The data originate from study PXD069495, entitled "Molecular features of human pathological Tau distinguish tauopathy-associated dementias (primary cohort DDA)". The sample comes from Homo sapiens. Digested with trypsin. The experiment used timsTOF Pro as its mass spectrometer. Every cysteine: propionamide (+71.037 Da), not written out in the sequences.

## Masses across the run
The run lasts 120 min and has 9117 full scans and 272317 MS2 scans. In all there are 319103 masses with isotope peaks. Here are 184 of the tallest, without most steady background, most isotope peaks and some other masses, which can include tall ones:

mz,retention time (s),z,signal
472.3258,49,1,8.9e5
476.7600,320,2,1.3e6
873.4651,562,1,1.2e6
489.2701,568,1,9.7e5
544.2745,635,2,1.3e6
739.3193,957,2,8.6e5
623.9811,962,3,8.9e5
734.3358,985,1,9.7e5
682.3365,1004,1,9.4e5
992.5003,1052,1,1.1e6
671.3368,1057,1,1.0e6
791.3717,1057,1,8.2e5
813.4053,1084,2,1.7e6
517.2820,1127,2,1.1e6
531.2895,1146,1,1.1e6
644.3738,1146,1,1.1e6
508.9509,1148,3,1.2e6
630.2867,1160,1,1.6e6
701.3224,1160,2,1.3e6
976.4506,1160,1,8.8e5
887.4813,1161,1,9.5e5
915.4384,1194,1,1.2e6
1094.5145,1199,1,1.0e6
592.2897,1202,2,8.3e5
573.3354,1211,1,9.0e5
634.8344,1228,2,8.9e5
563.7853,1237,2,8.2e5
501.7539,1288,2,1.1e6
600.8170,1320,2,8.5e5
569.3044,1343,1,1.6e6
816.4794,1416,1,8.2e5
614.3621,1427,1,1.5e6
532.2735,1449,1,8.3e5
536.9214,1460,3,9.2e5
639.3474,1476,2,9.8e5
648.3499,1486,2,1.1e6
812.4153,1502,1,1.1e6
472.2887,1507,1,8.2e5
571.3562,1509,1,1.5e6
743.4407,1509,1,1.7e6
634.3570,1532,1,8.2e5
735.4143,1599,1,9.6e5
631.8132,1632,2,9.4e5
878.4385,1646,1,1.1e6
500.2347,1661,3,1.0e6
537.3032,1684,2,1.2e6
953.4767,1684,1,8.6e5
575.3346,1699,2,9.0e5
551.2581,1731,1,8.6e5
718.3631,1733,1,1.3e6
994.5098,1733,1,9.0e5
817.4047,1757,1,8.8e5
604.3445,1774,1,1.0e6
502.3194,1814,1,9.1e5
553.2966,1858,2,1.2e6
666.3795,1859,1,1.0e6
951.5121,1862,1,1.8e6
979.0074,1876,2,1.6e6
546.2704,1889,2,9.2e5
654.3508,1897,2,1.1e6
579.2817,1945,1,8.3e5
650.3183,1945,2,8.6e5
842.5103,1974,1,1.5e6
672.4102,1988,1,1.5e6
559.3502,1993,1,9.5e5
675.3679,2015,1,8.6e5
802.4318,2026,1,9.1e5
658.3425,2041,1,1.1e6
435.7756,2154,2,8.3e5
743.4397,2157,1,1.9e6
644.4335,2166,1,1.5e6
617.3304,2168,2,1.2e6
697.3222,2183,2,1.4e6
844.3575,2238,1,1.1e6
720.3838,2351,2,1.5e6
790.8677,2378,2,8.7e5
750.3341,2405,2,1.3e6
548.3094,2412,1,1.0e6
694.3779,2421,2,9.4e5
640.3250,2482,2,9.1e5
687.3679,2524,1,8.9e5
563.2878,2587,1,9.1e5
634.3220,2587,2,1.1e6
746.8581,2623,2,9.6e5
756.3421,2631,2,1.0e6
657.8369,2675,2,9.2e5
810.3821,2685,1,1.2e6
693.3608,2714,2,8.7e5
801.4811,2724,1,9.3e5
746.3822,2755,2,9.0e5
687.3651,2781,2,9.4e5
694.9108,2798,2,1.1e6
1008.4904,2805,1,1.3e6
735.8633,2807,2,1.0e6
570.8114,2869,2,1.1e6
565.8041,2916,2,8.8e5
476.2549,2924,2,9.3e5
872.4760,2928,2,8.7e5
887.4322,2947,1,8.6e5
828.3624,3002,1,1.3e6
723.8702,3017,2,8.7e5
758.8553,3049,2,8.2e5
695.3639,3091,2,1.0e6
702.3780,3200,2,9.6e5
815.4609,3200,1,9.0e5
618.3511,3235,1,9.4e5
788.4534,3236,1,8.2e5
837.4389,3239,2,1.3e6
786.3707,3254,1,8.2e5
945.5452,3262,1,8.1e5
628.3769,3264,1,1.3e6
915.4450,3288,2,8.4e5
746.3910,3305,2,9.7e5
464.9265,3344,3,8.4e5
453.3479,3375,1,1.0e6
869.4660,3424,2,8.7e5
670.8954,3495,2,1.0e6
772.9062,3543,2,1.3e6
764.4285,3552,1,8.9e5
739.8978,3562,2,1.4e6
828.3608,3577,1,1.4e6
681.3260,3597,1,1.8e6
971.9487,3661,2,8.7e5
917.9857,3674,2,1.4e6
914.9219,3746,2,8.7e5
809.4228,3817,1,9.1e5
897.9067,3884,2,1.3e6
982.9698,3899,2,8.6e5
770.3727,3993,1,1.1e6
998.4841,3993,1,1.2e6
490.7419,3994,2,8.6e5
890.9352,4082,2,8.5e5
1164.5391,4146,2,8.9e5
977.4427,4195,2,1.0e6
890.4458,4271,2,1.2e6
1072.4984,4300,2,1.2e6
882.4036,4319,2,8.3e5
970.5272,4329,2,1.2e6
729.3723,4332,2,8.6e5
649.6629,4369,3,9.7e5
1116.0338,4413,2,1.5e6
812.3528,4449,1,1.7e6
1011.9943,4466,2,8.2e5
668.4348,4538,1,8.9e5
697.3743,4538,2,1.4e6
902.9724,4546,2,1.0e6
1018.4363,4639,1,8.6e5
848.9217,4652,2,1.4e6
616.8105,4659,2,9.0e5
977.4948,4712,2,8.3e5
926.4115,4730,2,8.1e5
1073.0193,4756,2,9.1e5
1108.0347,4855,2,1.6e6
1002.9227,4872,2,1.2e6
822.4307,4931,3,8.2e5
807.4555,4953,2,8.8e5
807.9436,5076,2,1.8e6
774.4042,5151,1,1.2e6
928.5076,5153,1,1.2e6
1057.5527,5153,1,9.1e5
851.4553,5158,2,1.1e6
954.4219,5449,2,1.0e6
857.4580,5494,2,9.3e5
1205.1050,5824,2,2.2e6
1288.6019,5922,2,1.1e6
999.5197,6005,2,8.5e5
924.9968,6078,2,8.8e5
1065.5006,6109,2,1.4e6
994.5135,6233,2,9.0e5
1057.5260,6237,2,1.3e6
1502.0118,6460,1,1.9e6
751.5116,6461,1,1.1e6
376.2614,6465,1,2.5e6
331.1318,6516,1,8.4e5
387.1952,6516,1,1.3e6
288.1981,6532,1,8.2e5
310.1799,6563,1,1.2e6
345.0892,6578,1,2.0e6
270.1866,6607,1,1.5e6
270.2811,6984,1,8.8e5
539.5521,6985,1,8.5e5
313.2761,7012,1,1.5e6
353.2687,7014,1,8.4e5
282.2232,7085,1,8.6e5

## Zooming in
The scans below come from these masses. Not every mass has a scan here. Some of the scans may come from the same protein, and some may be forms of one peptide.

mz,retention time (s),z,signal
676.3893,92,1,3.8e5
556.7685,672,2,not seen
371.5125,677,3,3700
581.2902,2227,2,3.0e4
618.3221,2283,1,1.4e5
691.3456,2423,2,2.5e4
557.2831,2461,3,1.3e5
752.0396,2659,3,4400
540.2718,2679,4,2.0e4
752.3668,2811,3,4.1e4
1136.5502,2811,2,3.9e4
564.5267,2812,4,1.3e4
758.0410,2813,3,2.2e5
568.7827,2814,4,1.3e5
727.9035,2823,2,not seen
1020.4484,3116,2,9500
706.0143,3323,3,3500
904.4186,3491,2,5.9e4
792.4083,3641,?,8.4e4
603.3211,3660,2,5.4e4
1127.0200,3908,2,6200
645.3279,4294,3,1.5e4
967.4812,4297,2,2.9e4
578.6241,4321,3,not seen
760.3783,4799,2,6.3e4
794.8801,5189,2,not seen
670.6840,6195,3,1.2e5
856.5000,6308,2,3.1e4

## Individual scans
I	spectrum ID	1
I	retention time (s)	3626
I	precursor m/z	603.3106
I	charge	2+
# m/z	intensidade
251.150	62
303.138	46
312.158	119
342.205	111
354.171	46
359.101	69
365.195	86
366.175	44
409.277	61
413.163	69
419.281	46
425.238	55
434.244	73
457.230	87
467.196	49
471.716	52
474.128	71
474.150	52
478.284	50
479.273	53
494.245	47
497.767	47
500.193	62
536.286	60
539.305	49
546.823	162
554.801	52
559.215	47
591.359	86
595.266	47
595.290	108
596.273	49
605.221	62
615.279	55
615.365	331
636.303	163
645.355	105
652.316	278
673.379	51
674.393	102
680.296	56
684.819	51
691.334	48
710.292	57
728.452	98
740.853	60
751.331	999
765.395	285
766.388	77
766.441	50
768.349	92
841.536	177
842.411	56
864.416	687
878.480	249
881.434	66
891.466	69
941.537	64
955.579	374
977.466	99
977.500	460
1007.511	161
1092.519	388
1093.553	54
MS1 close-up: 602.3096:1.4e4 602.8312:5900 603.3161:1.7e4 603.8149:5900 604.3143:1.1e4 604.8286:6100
Proposed peptide: IDLLDDSCIK
Chance of being right: 99%
Other candidates: nothing close
Source protein: Ras-related protein Rab-23 (RAB23, Q9ULC3)
Peak assignments: 434.244 = y3, 636.303 = y5, 751.331 = y6, 864.416 = y7, 977.500 = y8, 1092.519 = y9, 342.205 = b3, 457.230 = int(DLLD)

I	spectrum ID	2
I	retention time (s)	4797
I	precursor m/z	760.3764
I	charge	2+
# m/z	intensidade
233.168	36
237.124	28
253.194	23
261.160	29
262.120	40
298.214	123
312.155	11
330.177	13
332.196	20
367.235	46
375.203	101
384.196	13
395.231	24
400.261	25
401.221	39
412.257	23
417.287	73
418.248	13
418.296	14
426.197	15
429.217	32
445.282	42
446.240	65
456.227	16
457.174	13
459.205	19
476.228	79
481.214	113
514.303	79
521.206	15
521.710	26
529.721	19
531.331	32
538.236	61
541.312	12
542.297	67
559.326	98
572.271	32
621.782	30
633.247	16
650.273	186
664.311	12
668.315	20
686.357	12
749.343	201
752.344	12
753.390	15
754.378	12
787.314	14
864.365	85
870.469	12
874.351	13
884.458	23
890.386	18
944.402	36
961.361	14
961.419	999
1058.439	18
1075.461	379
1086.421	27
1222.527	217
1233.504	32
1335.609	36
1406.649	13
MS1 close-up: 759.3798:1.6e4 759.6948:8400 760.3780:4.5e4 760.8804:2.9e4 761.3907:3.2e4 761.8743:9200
Proposed peptide: LALFNPDVCWDR
Chance of being right: 99%
Other candidates: nothing close
Source protein: Cytochrome c oxidase subunit NDUFA4 (NDUFA4, O00483)
Peak assignments: 476.228 = y3, 650.273 = y4, 749.343 = y5, 864.365 = y6, 961.419 = y7, 481.214 = y7(2+), 1075.461 = y8, 538.236 = y8(2+), 1222.527 = y9, 1335.609 = y10, 668.315 = y10(2+), 1406.649 = y11, 298.214 = b3, 445.282 = b4, 559.326 = b5, 870.469 = b8, 459.205 = y3-NH3, 633.247 = y4-NH3, 944.402 = y7-NH3, 1058.439 = y8-NH3, 529.721 = y8-NH3(2+), 541.312 = b5-H2O, 542.297 = b5-NH3, 753.390 = b7-H2O, 754.378 = b7-NH3, 417.287 = a4, 531.331 = a5, 261.160 = int(LF), 262.120 = int(FN), 312.155 = int(PDV), 332.196 = int(ALF), 375.203 = int(LFN), 426.197 = int(NPDV), 446.240 = int(ALFN), 787.314 = int(PDVCWD)

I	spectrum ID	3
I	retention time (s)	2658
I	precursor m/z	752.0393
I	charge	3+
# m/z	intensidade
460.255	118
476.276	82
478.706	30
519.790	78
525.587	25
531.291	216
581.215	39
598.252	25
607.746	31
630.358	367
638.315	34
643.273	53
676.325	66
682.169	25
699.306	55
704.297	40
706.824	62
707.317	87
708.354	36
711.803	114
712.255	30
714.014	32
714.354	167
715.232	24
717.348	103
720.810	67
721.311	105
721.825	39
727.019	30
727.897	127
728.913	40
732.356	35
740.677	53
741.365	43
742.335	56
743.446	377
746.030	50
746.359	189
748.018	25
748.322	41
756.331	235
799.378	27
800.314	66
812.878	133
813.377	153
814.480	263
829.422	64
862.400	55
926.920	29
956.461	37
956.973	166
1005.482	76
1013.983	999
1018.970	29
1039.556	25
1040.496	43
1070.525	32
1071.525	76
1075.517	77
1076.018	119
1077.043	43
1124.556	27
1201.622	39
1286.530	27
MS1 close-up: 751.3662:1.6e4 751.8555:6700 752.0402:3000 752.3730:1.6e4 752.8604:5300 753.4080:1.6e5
Proposed peptide: NIDDGT(-18.01)SDRPYSHALVAGIDR
Chance of being right: 35%
Other candidates: NIDD(-18.01)GTSDRPYSHALVAGIDR 20%; NIDDGTS(-18.01)DRPYSHALVAGIDR 15%; NIDDGTSD(-18.01)RPYSHALVAGIDR 15%
Same sequence; the site is what is uncertain.
Source protein: Large ribosomal subunit protein eL27 (RPL27, P61353)
Peak assignments (best match): 460.255 = y4, 531.291 = y5, 630.358 = y6, 743.446 = y7, 814.480 = y8, 476.276 = y9(2+), 519.790 = y10(2+), 1201.622 = y11, 727.897 = y13(2+), 956.461 = y18(2+), 1013.983 = y19(2+), 676.325 = y19(3+), 1070.525 = y20(2+), 598.252 = b6, 800.314 = b8, 478.706 = b9(2+), 720.810 = b13(2+), 756.331 = b14(2+), 812.878 = b15(2+), 862.400 = b16(2+), 1040.496 = b20(2+), 1005.482 = y19-NH3(2+), 581.215 = b6-NH3, 1286.530 = b12-NH3, 643.273 = b12-H2O(2+), 711.803 = b13-H2O(2+), 746.030 = p-H2O(3+), 746.359 = p-NH3(3+), 721.311 = b13(2+) isotope, 813.377 = b15(2+) isotope

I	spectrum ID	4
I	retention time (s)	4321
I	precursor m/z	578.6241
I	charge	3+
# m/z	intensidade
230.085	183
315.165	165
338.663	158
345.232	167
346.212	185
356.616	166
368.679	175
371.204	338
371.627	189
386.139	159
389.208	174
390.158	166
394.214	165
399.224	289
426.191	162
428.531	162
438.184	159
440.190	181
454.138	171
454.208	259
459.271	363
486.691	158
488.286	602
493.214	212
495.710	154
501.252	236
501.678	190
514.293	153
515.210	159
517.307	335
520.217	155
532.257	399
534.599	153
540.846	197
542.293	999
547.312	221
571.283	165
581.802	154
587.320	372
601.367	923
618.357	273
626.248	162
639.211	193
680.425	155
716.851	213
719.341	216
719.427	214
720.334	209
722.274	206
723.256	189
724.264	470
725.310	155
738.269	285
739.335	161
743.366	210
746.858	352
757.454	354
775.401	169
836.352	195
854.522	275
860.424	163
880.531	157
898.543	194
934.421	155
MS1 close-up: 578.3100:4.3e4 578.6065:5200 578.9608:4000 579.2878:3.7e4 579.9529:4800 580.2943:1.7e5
Proposed peptide: VVAEVGDIPTVLVQNK with an iron(III) ion in place of three protons (+52.911 Da); the site is not settled
Chance of being right: 40%
Other candidates: nothing close
Source protein: Ras-related protein Rab-23 (RAB23, Q9ULC3), if the peptide is right
Peak assignments: 389.208 = y3, 488.286 = y4, 601.367 = y5, 898.543 = y8, 399.224 = b4, 723.256 = b7, 836.352 = b8, 371.204 = y3-H2O, 880.531 = y8-H2O

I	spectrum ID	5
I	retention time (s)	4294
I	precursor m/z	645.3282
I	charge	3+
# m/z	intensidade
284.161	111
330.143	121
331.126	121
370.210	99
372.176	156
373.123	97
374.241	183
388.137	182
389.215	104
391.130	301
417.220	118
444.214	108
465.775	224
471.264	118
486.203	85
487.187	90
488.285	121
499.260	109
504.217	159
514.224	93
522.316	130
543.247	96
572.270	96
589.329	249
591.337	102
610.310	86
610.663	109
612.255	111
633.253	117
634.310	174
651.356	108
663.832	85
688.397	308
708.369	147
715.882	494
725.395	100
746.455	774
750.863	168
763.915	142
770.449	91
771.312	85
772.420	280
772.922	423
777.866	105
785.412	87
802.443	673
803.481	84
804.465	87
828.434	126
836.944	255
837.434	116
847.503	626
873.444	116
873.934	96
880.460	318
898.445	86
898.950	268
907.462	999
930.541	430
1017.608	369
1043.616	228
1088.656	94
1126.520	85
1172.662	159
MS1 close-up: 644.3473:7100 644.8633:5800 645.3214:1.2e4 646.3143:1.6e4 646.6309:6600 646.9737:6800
Proposed peptide: CSELEEELKNVTNNLK
Chance of being right: 99%
Other candidates: nothing close
Source protein: Tropomyosin alpha-3 chain (TPM3, P06753)
Peak assignments: 374.241 = y3, 488.285 = y4, 589.329 = y5, 688.397 = y6, 802.443 = y7, 930.541 = y8, 465.775 = y8(2+), 1043.616 = y9, 522.316 = y9(2+), 1172.662 = y10, 651.356 = y11(2+), 715.882 = y12(2+), 772.420 = y13(2+), 836.944 = y14(2+), 880.460 = y15(2+), 391.130 = b3, 504.217 = b4, 633.253 = b5, 471.264 = y4-NH3, 785.412 = y7-NH3, 763.915 = y13-NH3(2+), 828.434 = y14-NH3(2+), 373.123 = b3-H2O, 486.203 = b4-H2O, 330.143 = int(TNN), 372.176 = int(ELE), 388.137 = int(EEE), 772.922 = y13(2+) isotope

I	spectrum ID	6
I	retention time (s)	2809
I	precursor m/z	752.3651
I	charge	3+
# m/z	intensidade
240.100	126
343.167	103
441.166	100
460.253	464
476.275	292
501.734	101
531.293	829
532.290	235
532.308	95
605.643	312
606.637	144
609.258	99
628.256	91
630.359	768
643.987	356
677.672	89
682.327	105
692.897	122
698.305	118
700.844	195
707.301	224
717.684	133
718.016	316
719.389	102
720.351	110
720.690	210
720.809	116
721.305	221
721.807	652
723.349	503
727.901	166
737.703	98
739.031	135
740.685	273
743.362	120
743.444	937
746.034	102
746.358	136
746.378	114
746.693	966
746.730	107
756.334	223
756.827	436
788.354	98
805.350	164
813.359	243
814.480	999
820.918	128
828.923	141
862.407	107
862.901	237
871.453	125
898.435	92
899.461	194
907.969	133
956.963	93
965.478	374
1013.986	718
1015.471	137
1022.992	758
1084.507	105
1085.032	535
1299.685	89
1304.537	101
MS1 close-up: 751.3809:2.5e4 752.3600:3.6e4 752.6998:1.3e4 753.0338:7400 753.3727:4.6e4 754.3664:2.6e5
Proposed peptide: N(-17.03)IDDGTSDRPYSHALVAGIDR
Chance of being right: 75%
Other candidates: nothing close
Source protein: Large ribosomal subunit protein eL27 (RPL27, P61353), if the peptide is right
Peak assignments: 460.253 = y4, 531.293 = y5, 630.359 = y6, 743.444 = y7, 814.480 = y8, 476.275 = y9(2+), 727.901 = y13(2+), 828.923 = y15(2+), 907.969 = y17(2+), 965.478 = y18(2+), 643.987 = y18(3+), 1022.992 = y19(2+), 682.327 = y19(3+), 441.166 = b4, 609.258 = b11(2+), 1304.537 = b12, 721.305 = b13(2+), 756.827 = b14(2+), 813.359 = b15(2+), 862.901 = b16(2+), 719.389 = y13-NH3(2+), 956.963 = y18-NH3(2+), 1013.986 = y19-H2O(2+), 746.358 = p-H2O(3+), 746.693 = p-NH3(3+)

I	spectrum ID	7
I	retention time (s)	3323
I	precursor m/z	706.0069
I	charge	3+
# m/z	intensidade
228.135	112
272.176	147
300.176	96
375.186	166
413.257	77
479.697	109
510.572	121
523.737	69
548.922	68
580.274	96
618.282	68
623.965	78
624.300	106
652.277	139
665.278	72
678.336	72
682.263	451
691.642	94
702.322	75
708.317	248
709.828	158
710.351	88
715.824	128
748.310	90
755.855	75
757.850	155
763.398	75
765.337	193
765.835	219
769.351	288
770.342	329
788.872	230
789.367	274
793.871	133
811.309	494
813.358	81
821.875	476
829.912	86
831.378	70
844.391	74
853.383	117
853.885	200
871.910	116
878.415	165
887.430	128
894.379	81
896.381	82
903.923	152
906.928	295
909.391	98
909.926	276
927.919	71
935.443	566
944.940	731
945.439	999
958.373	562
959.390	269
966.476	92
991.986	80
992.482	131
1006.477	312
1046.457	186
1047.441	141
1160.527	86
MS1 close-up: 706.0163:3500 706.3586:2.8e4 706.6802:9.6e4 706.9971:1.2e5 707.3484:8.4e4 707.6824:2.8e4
Proposed peptide: NIDDGTSDRPYSHALVAGID
Chance of being right: 90%
Other candidates: nothing close
Source protein: Large ribosomal subunit protein eL27 (RPL27, P61353)
Peak assignments: 375.186 = y4, 829.912 = y16(2+), 887.430 = y17(2+), 944.940 = y18(2+), 228.135 = b2, 765.337 = b14(2+), 821.875 = b15(2+), 906.928 = b17(2+), 935.443 = b18(2+), 991.986 = b19(2+), 878.415 = y17-H2O(2+), 992.482 = y19-H2O(2+), 652.277 = b12-H2O(2+), 813.358 = b15-NH3(2+), 765.835 = b14(2+) isotope, 945.439 = y18(2+) isotope

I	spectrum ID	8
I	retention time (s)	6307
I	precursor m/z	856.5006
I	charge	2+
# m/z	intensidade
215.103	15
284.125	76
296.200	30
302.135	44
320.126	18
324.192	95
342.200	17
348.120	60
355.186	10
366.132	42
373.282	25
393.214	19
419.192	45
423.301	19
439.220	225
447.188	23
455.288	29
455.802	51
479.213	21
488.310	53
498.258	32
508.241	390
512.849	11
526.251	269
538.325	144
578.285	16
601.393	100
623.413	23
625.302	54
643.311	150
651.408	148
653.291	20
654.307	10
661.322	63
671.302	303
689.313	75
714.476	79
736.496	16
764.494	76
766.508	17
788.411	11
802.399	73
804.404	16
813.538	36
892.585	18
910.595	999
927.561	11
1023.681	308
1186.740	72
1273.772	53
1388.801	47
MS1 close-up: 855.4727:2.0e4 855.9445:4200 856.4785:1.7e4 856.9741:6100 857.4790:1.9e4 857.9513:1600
Proposed peptide: (-18.01)-EIVDSYLPVILDIIK
Chance of being right: 75%
Other candidates: nothing close
Source protein: Prosaposin (PSAP, P07602), if the peptide is right
Peak assignments: 373.282 = y3, 488.310 = y4, 601.393 = y5, 714.476 = y6, 813.538 = y7, 910.595 = y8, 455.802 = y8(2+), 1023.681 = y9, 1186.740 = y10, 1273.772 = y11, 1388.801 = y12, 324.192 = b3, 439.220 = b4, 526.251 = b5, 689.313 = b6, 802.399 = b7, 892.585 = y8-H2O, 508.241 = b5-H2O, 671.302 = b6-H2O, 296.200 = a3, 498.258 = a5, 661.322 = a6, 215.103 = int(VD), 284.125 = int(VDS-H2O), 302.135 = int(VDS), 342.200 = int(ILD), 348.120 = int(DSY-H2O), 366.132 = int(DSY), 455.288 = int(ILDI), 479.213 = int(DSYL), 538.325 = int(PVILD), 651.408 = int(PVILDI)

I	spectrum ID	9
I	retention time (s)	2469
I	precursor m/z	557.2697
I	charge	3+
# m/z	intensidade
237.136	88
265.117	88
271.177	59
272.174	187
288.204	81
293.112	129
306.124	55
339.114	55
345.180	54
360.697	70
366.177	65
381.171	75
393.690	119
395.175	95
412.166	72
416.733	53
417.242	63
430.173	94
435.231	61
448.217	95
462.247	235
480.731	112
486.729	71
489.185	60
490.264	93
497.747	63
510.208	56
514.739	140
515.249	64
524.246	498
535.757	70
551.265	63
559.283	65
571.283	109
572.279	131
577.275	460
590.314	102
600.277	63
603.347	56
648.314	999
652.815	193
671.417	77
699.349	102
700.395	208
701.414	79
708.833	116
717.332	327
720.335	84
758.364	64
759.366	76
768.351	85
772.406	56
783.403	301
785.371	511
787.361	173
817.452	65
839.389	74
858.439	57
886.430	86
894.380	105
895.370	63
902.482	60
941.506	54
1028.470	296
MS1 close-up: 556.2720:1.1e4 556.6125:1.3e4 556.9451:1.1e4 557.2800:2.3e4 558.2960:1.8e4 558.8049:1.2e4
Proposed peptide: VHEYLGWHADCIR
Chance of being right: 99%
Other candidates: nothing close
Source protein: Glutathione S-transferase theta-2B (GSTT2B, P0CG30) (or a close relative)
Peak assignments: 288.204 = y2, 462.247 = y3, 577.275 = y4, 648.314 = y5, 785.371 = y6, 1028.470 = y8, 514.739 = y8(2+), 571.283 = y9(2+), 652.815 = y10(2+), 717.332 = y11(2+), 524.246 = y12(3+), 237.136 = b2, 366.177 = b3, 699.349 = b6, 271.177 = y2-NH3, 768.351 = y6-NH3, 551.265 = p-H2O(3+), 265.117 = int(EY-CO), 293.112 = int(EY), 430.173 = int(HEY), 510.208 = int(WHAD)

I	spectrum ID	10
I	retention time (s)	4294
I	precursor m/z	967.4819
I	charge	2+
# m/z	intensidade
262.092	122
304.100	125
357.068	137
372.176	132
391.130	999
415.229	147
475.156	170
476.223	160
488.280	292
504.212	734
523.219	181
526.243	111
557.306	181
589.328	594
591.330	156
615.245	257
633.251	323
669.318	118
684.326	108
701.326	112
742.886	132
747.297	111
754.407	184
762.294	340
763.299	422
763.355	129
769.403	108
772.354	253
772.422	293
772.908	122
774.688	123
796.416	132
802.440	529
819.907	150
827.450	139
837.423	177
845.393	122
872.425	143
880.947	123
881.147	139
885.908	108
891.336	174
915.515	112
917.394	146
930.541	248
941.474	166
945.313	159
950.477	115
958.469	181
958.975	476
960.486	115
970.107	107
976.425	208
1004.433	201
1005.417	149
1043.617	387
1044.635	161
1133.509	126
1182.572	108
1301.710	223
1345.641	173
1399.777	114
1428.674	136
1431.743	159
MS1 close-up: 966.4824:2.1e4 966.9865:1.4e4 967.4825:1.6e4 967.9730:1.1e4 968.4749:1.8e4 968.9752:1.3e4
The same neutral mass as scan 5, at another charge and at about the same time. Shared peaks include scan 5's b4, b5, y4, y5, y7, y8, y9 and y13(2+).
Proposed peptide: CSELEEELKNVTNNLK
Chance of being right: 99%
Other candidates: nothing close
Source protein: Tropomyosin alpha-3 chain (TPM3, P06753)
Peak assignments: 488.280 = y4, 589.328 = y5, 802.440 = y7, 930.541 = y8, 1043.617 = y9, 1301.710 = y11, 772.422 = y13(2+), 391.130 = b3, 504.212 = b4, 633.251 = b5, 762.294 = b6, 891.336 = b7, 1004.433 = b8, 1345.641 = b11, 615.245 = b5-H2O, 1428.674 = b12-H2O, 772.354 = b13-NH3(2+), 885.908 = b15-NH3(2+), 976.425 = a8, 958.469 = p-H2O(2+), 958.975 = p-NH3(2+), 372.176 = int(ELE)

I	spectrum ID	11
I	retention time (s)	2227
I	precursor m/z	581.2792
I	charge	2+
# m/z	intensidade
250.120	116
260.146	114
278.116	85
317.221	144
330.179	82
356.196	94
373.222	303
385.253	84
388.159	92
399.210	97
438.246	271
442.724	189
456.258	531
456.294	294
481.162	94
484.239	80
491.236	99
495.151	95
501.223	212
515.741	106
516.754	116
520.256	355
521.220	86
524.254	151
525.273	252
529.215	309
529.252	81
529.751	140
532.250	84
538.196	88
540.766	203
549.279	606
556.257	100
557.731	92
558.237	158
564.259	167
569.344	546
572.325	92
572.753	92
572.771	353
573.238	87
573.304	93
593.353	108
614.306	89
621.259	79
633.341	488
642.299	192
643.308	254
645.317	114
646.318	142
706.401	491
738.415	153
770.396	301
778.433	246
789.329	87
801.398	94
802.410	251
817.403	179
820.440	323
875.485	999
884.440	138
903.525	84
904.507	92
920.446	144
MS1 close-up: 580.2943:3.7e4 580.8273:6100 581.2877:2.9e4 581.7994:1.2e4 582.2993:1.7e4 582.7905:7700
Proposed peptide: NYNHLM(+15.99)PTR
Chance of being right: 99%
Other candidates: nothing close
Source protein: Large ribosomal subunit protein eL27 (RPL27, P61353)
Peak assignments: 373.222 = y3, 520.256 = y4, 633.341 = y5, 770.396 = y6, 884.440 = y7, 442.724 = y7(2+), 524.254 = y8(2+), 278.116 = b2, 529.215 = b4, 642.299 = b5, 789.329 = b6, 356.196 = y3-NH3, 456.258 = y4-CH4SO, 569.344 = y5-CH4SO, 706.401 = y6-CH4SO, 820.440 = y7-CH4SO, 515.741 = y8-NH3(2+), 250.120 = a2, 501.223 = a4, 614.306 = a5, 549.279 = p-CH4SO(2+), 572.771 = p-NH3(2+)

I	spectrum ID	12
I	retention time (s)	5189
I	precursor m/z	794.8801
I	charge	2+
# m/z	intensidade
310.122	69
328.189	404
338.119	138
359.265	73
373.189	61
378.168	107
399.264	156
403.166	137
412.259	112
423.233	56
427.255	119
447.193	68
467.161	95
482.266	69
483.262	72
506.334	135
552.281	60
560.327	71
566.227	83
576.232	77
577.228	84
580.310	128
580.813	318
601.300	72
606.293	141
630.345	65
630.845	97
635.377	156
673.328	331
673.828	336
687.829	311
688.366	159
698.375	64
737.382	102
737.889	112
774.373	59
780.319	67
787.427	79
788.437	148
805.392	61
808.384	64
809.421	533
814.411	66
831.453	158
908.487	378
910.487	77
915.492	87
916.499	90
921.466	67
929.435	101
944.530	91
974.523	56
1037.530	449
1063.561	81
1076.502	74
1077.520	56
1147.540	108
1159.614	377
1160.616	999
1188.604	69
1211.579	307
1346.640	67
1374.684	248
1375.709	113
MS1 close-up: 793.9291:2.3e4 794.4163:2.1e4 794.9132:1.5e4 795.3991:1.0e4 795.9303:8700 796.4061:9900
Proposed peptide: DVYCEVCEFLVK
Chance of being right: 99%
Other candidates: nothing close
Source protein: Prosaposin (PSAP, P07602)
Peak assignments: 359.265 = y3, 506.334 = y4, 635.377 = y5, 809.421 = y6, 908.487 = y7, 1037.530 = y8, 1211.579 = y9, 606.293 = y9(2+), 687.829 = y10(2+), 378.168 = b3, 780.319 = b6, 403.166 = int(CEV), 467.161 = int(YCE), 566.227 = int(VYCE)

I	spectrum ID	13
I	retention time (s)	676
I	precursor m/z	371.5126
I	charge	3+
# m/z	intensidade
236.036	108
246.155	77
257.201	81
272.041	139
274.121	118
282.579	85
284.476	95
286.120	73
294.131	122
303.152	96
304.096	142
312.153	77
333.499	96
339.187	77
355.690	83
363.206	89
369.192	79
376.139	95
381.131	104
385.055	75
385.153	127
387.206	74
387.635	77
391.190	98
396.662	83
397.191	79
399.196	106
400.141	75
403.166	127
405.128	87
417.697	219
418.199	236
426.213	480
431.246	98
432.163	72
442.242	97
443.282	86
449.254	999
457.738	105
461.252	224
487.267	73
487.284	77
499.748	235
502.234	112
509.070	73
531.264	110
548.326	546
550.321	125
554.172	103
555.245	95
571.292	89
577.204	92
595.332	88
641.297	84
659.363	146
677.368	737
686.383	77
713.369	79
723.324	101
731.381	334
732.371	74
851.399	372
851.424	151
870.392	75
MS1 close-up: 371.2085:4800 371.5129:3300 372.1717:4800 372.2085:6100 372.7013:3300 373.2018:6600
Proposed peptide: GGFCEVCKK
Chance of being right: 99%
Other candidates: nothing close
Source protein: Prosaposin (PSAP, P07602)
Peak assignments: 449.254 = y3, 548.326 = y4, 677.368 = y5, 339.187 = y5(2+), 851.399 = y6, 426.213 = y6(2+), 284.476 = y6(3+), 499.748 = y7(2+), 333.499 = y7(3+), 431.246 = y3-H2O, 659.363 = y5-H2O, 417.697 = y6-NH3(2+), 274.121 = int(VC), 303.152 = int(CK), 304.096 = int(CE), 385.153 = int(CEV-H2O), 403.166 = int(CEV), 531.264 = int(EVCK), 418.199 = y6-NH3(2+) isotope

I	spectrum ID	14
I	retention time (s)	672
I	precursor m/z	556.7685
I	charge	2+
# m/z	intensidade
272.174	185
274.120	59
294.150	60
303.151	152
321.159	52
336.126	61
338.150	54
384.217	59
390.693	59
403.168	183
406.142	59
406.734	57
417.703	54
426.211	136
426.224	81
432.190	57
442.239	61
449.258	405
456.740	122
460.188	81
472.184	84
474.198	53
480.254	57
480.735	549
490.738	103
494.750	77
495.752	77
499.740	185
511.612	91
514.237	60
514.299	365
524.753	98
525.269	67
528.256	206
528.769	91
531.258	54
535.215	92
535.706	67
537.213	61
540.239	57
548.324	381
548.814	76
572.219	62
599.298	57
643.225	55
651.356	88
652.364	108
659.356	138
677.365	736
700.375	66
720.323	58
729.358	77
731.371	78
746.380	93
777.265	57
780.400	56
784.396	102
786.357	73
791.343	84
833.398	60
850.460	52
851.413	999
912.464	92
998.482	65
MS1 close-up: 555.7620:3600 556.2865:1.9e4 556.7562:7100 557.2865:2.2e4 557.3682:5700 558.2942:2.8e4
The same neutral mass as scan 13, in a different charge state and at about the same time. Shared peaks include that scan's y3, y4, y5, y6, y6(2+) and y7(2+).
Proposed peptide: GGFCEVCKK
Chance of being right: 98%
Other candidates: nothing close
Source protein: Prosaposin (PSAP, P07602)
Peak assignments: 449.258 = y3, 548.324 = y4, 677.365 = y5, 851.413 = y6, 426.211 = y6(2+), 998.482 = y7, 499.740 = y7(2+), 528.256 = y8(2+), 659.356 = y5-H2O, 833.398 = y6-H2O, 417.703 = y6-NH3(2+), 490.738 = y7-H2O(2+), 274.120 = int(VC), 303.151 = int(CK), 403.168 = int(CEV), 531.258 = int(EVCK)

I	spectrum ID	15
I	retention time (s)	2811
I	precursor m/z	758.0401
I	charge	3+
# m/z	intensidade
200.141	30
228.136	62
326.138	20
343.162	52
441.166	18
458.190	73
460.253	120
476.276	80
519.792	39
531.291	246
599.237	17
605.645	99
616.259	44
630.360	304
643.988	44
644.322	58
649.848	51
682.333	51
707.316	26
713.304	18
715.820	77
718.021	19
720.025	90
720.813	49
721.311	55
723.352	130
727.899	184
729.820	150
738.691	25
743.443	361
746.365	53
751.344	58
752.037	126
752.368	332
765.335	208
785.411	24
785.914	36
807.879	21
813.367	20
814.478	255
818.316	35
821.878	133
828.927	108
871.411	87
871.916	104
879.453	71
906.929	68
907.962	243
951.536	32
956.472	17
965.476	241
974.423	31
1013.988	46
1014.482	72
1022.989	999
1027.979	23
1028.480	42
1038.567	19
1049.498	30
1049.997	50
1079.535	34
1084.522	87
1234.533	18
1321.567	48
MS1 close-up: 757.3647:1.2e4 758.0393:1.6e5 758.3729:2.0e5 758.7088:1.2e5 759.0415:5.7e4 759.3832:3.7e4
Against scan 7, the neutral mass is about 156.10 Da heavier. The peaks in common include scan 7's b2, b14(2+), b15(2+) and b17(2+). Moved by the same mass, divided by the ion's charge: that scan's y4 to 531.291 (y5 here), y16(2+) to 907.962 (y17(2+) here), y17(2+) to 965.476 (y18(2+) here), y18(2+) to 1022.989 (y19(2+) here).
Proposed peptide: NIDDGTSDRPYSHALVAGIDR
Chance of being right: 99%
Other candidates: nothing close
Source protein: Large ribosomal subunit protein eL27 (RPL27, P61353)
Peak assignments: 460.253 = y4, 531.291 = y5, 630.360 = y6, 743.443 = y7, 814.478 = y8, 951.536 = y9, 476.276 = y9(2+), 1038.567 = y10, 519.792 = y10(2+), 649.848 = y12(2+), 727.899 = y13(2+), 785.411 = y14(2+), 828.927 = y15(2+), 879.453 = y16(2+), 907.962 = y17(2+), 965.476 = y18(2+), 643.988 = y18(3+), 1022.989 = y19(2+), 682.333 = y19(3+), 1079.535 = y20(2+), 720.025 = y20(3+), 228.136 = b2, 343.162 = b3, 458.190 = b4, 616.259 = b6, 818.316 = b8, 974.423 = b9, 1234.533 = b11, 1321.567 = b12, 729.820 = b13(2+), 765.335 = b14(2+), 821.878 = b15(2+), 871.411 = b16(2+), 906.929 = b17(2+), 1049.498 = b20(2+), 956.472 = y18-H2O(2+), 1013.988 = y19-H2O(2+), 1014.482 = y19-NH3(2+), 326.138 = b3-NH3, 441.166 = b4-NH3, 599.237 = b6-NH3, 720.813 = b13-H2O(2+), 721.311 = b13-NH3(2+), 813.367 = b15-NH3(2+), 200.141 = a2, 752.037 = p-H2O(3+), 752.368 = p-NH3(3+), 644.322 = y18(3+) isotope, 785.914 = y14(2+) isotope, 871.916 = b16(2+) isotope, 1049.997 = b20(2+) isotope

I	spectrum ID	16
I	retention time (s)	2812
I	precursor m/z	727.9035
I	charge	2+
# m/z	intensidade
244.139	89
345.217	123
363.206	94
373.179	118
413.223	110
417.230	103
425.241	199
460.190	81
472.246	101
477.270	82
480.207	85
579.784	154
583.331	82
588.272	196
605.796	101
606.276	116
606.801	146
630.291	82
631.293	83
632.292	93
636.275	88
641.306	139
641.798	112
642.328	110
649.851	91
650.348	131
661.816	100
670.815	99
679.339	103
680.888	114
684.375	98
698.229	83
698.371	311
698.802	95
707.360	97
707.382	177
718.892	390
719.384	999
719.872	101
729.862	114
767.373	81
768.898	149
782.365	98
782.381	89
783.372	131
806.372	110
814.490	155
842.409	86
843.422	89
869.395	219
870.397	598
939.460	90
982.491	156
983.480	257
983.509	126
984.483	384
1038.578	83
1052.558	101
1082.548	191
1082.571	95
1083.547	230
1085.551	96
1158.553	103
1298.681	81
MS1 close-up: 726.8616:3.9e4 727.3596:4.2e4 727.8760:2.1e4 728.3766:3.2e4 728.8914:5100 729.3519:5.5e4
Proposed peptide: none found

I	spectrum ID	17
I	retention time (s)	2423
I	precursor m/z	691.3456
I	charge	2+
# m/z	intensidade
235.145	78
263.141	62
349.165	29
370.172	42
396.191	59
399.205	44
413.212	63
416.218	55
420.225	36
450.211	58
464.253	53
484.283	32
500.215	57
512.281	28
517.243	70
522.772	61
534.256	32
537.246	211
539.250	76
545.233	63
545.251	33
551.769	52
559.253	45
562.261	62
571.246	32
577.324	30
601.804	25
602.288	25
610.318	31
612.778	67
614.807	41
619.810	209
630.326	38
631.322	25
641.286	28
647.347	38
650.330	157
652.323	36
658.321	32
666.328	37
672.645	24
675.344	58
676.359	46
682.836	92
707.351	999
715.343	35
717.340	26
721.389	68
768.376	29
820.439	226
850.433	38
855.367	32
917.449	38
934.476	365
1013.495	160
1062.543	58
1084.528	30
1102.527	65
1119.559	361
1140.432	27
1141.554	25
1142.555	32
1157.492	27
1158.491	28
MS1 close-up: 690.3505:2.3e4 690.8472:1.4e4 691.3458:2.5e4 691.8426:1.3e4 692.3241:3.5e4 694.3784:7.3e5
Proposed peptide: YVGQNIGLSTCR
Chance of being right: 99%
Other candidates: nothing close
Source protein: NmrA-like family domain-containing protein 1 (NMRAL1, Q9HBL8)
Peak assignments: 349.165 = y2, 450.211 = y3, 537.246 = y4, 650.330 = y5, 707.351 = y6, 820.439 = y7, 934.476 = y8, 1062.543 = y9, 1119.559 = y10, 263.141 = b2, 562.261 = b5, 675.344 = b6, 917.449 = y8-NH3, 522.772 = y9-H2O(2+), 1102.527 = y10-NH3, 551.769 = y10-NH3(2+), 545.233 = b5-NH3, 658.321 = b6-NH3, 715.343 = b7-NH3, 235.145 = a2, 682.836 = p-NH3(2+), 413.212 = int(GQNI)
Likely co-fragmented peptide: SGPGAYESGIMVSK, 2+, precursor 691.84. Ions: 370.172 = b5, 464.253 = y4, 721.389 = y7, 850.433 = y8, 1013.495 = y9, 1084.528 = y10, 1141.554 = y11

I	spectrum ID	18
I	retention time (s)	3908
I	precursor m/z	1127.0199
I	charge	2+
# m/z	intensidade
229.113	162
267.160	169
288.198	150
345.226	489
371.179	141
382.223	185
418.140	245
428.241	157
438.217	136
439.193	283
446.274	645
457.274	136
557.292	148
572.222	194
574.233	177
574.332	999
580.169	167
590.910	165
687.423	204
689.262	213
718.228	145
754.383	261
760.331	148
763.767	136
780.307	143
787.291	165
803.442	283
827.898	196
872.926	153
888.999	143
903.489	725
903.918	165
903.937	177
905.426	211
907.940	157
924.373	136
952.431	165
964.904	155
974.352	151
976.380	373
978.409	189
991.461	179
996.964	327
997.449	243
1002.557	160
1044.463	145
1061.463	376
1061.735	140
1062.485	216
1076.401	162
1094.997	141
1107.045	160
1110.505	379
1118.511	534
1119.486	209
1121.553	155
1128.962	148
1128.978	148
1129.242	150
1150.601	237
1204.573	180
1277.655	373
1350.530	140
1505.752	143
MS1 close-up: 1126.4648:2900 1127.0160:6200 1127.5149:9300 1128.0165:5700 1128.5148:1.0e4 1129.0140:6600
Proposed peptide: GDVCQDCIQM(+15.99)VTDIQTAVR
Chance of being right: 99%
Other candidates: nothing close
Source protein: Prosaposin (PSAP, P07602)
Peak assignments: 345.226 = y3, 446.274 = y4, 574.332 = y5, 687.423 = y6, 903.489 = y8, 1002.557 = y9, 1277.655 = y11, 991.461 = y16(2+), 574.233 = b5, 689.262 = b6, 976.380 = b8, 1350.530 = b11, 1118.511 = p-NH3(2+), 418.140 = int(CQD)

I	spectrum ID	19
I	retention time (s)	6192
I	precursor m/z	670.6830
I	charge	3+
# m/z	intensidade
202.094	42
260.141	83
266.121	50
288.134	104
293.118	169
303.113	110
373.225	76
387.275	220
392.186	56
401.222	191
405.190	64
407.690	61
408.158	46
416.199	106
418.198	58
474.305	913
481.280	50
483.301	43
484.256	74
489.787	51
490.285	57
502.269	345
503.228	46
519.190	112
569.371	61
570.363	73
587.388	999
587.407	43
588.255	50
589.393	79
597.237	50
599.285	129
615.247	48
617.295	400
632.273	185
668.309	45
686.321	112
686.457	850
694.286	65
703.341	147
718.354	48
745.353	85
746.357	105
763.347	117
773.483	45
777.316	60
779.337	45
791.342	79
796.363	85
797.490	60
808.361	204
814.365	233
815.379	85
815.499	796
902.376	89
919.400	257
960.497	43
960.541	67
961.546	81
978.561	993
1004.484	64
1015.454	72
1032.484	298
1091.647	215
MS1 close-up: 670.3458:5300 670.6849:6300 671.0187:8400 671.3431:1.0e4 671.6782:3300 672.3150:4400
Proposed peptide: unassigned

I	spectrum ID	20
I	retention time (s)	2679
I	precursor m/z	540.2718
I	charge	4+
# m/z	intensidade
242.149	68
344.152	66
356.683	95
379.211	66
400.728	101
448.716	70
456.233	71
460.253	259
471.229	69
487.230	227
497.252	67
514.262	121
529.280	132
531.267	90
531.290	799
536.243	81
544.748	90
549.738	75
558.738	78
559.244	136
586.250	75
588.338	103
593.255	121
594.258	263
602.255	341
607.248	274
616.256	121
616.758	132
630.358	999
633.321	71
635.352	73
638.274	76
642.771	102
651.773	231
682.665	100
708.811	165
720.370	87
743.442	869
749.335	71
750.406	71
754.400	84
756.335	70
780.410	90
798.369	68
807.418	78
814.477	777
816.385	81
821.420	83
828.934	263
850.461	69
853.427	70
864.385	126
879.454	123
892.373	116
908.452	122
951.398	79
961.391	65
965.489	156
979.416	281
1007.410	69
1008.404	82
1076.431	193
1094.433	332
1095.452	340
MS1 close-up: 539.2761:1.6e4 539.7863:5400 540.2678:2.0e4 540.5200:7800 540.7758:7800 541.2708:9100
Against scan 15, the neutral mass is about 114.04 Da lighter. The peaks in common include scan 15's y4, y5, y6, y7, y8, y15(2+) and y16(2+).
Proposed peptide: IDDGTSDRPYSHALVAGIDR
Chance of being right: 90%
Other candidates: nothing close
Source protein: Large ribosomal subunit protein eL27 (RPL27, P61353)
Peak assignments: 460.253 = y4, 531.290 = y5, 630.358 = y6, 743.442 = y7, 814.477 = y8, 828.934 = y15(2+), 879.454 = y16(2+), 514.262 = y5-NH3, 756.335 = b14-NH3(2+), 242.149 = int(AGI)

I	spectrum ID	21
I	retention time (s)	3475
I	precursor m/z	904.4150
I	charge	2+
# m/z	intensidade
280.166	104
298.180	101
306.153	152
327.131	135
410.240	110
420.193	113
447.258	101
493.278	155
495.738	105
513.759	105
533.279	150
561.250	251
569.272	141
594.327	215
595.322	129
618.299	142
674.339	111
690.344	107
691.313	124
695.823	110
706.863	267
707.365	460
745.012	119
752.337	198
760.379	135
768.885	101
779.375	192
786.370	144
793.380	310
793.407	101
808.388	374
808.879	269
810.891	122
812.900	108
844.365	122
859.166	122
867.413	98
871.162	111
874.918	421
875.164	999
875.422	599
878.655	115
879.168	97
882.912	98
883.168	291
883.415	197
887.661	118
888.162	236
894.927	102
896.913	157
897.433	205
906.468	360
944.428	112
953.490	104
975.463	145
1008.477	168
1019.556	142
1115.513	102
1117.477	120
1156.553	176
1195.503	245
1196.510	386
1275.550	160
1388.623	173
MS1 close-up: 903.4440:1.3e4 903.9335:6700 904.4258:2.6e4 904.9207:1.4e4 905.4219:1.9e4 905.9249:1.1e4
Proposed peptide: GEMSRPGEVCSALNLC
Chance of being right: 90%
Other candidates: nothing close
Source protein: Prosaposin (PSAP, P07602)
Peak assignments: 306.153 = y2, 420.193 = y3, 533.279 = y4, 561.250 = b5, 844.365 = b8, 1117.477 = b10, 1275.550 = b12, 1388.623 = b13, 808.388 = b15(2+)

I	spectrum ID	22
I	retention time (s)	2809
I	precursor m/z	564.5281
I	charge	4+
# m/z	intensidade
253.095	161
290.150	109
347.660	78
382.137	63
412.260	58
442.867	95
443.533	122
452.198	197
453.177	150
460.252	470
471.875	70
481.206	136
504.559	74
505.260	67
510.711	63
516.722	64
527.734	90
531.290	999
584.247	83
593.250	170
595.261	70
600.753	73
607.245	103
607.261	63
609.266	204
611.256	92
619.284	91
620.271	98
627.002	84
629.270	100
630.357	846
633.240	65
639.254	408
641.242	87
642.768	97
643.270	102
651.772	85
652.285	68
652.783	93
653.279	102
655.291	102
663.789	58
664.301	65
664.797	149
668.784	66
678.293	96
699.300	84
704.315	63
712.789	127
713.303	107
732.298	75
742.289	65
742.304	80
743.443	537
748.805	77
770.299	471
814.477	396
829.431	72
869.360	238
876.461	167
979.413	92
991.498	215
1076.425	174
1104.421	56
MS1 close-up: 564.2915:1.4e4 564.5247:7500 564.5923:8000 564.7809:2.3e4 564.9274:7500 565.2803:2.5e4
Proposed peptide: N(-17.03)IDDGTSDRPYSHALVAGIDR
Chance of being right: 30%
Other candidates: nothing close
Source protein: Large ribosomal subunit protein eL27 (RPL27, P61353), if the peptide is right
Peak assignments: 290.150 = y2, 460.252 = y4, 531.290 = y5, 630.357 = y6, 743.443 = y7, 814.477 = y8, 527.734 = b10(2+), 609.266 = b11(2+), 652.783 = b12(2+), 481.206 = b13(3+), 600.753 = b11-NH3(2+), 712.789 = b13-NH3(2+), 653.279 = b12(2+) isotope

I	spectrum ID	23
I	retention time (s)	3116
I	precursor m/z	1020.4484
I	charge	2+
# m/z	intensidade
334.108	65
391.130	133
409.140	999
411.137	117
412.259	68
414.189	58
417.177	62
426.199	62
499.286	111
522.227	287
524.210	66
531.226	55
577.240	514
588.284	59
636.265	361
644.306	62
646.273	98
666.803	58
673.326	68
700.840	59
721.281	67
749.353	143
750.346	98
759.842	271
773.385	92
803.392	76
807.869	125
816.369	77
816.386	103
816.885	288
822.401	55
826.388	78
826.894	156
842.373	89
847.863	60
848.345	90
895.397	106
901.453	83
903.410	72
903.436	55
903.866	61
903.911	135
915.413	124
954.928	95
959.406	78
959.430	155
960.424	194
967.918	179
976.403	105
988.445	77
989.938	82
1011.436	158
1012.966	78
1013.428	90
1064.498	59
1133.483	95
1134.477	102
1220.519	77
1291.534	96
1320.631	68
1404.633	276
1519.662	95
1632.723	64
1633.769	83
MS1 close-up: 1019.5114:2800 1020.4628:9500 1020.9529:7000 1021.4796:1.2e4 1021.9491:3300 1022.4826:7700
Proposed peptide: GEM(+15.99)SRPGEVCSALNLCES
Chance of being right: 95%
Other candidates: nothing close
Source protein: Prosaposin (PSAP, P07602)
Peak assignments: 409.140 = y3, 522.227 = y4, 636.265 = y5, 749.353 = y6, 334.108 = b3, 577.240 = b5, 959.430 = b9, 1133.483 = b10, 1220.519 = b11, 1291.534 = b12, 646.273 = b12(2+), 1404.633 = b13, 759.842 = b14(2+), 816.386 = b15(2+), 903.410 = b16(2+), 967.918 = b17(2+), 391.130 = y3-H2O, 807.869 = b15-NH3(2+), 959.406 = b17-NH3(2+), 988.445 = p-CH4SO(2+), 1011.436 = p-H2O(2+), 412.259 = int(ALNL), 531.226 = int(NLCE), 903.911 = b16(2+) isotope, 1134.477 = b10 isotope

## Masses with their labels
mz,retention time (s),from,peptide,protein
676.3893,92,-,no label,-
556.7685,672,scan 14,GGFCEVCKK,PSAP
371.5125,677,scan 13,GGFCEVCKK,PSAP
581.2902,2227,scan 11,NYNHLM(+15.99)PTR,RPL27
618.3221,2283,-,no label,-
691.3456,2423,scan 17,YVGQNIGLSTCR,NMRAL1
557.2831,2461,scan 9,VHEYLGWHADCIR,GSTT2B (or a close relative)
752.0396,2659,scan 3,NIDDGT(-18.01)SDRPYSHALVAGIDR (site uncertain),RPL27
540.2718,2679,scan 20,IDDGTSDRPYSHALVAGIDR,RPL27
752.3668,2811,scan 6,N(-17.03)IDDGTSDRPYSHALVAGIDR (uncertain),"RPL27, if the peptide is right"
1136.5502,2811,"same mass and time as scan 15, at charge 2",NIDDGTSDRPYSHALVAGIDR,RPL27
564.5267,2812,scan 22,N(-17.03)IDDGTSDRPYSHALVAGIDR (only a guess),"RPL27, if the peptide is right"
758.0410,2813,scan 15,NIDDGTSDRPYSHALVAGIDR,RPL27
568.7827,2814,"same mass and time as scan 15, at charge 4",NIDDGTSDRPYSHALVAGIDR,RPL27
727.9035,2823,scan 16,no label,-
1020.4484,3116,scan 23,GEM(+15.99)SRPGEVCSALNLCES,PSAP
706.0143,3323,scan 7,NIDDGTSDRPYSHALVAGID,RPL27
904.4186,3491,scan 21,GEMSRPGEVCSALNLC,PSAP
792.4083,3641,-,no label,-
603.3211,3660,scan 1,IDLLDDSCIK,RAB23
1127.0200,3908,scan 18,GDVCQDCIQM(+15.99)VTDIQTAVR,PSAP
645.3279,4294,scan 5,CSELEEELKNVTNNLK,TPM3
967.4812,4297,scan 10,CSELEEELKNVTNNLK,TPM3
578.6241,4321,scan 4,VVAEVGDIPTVLVQNK with an iron(III) ion in place of three protons (+52.911 Da) (unlocalised) (only a guess),"RAB23, if the peptide is right"
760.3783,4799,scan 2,LALFNPDVCWDR,NDUFA4
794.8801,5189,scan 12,DVYCEVCEFLVK,PSAP
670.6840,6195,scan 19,no label,-
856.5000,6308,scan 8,(-18.01)-EIVDSYLPVILDIIK (uncertain),"PSAP, if the peptide is right"

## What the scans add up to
- Scans 3, 7, 11, 15 and 20: 4 peptides of Large ribosomal subunit protein eL27 (RPL27, P61353). These scans cover residues 28-48 and 76-84 of its 136 residues. Scans 6 and 22 may belong here too.
- Scans 12, 13, 14, 18, 21 and 23: 5 peptides of Prosaposin (PSAP, P07602). These scans cover residues 123-140, 195-213, 312-323 and 406-414 of its 524 residues. Scan 8 may belong here too.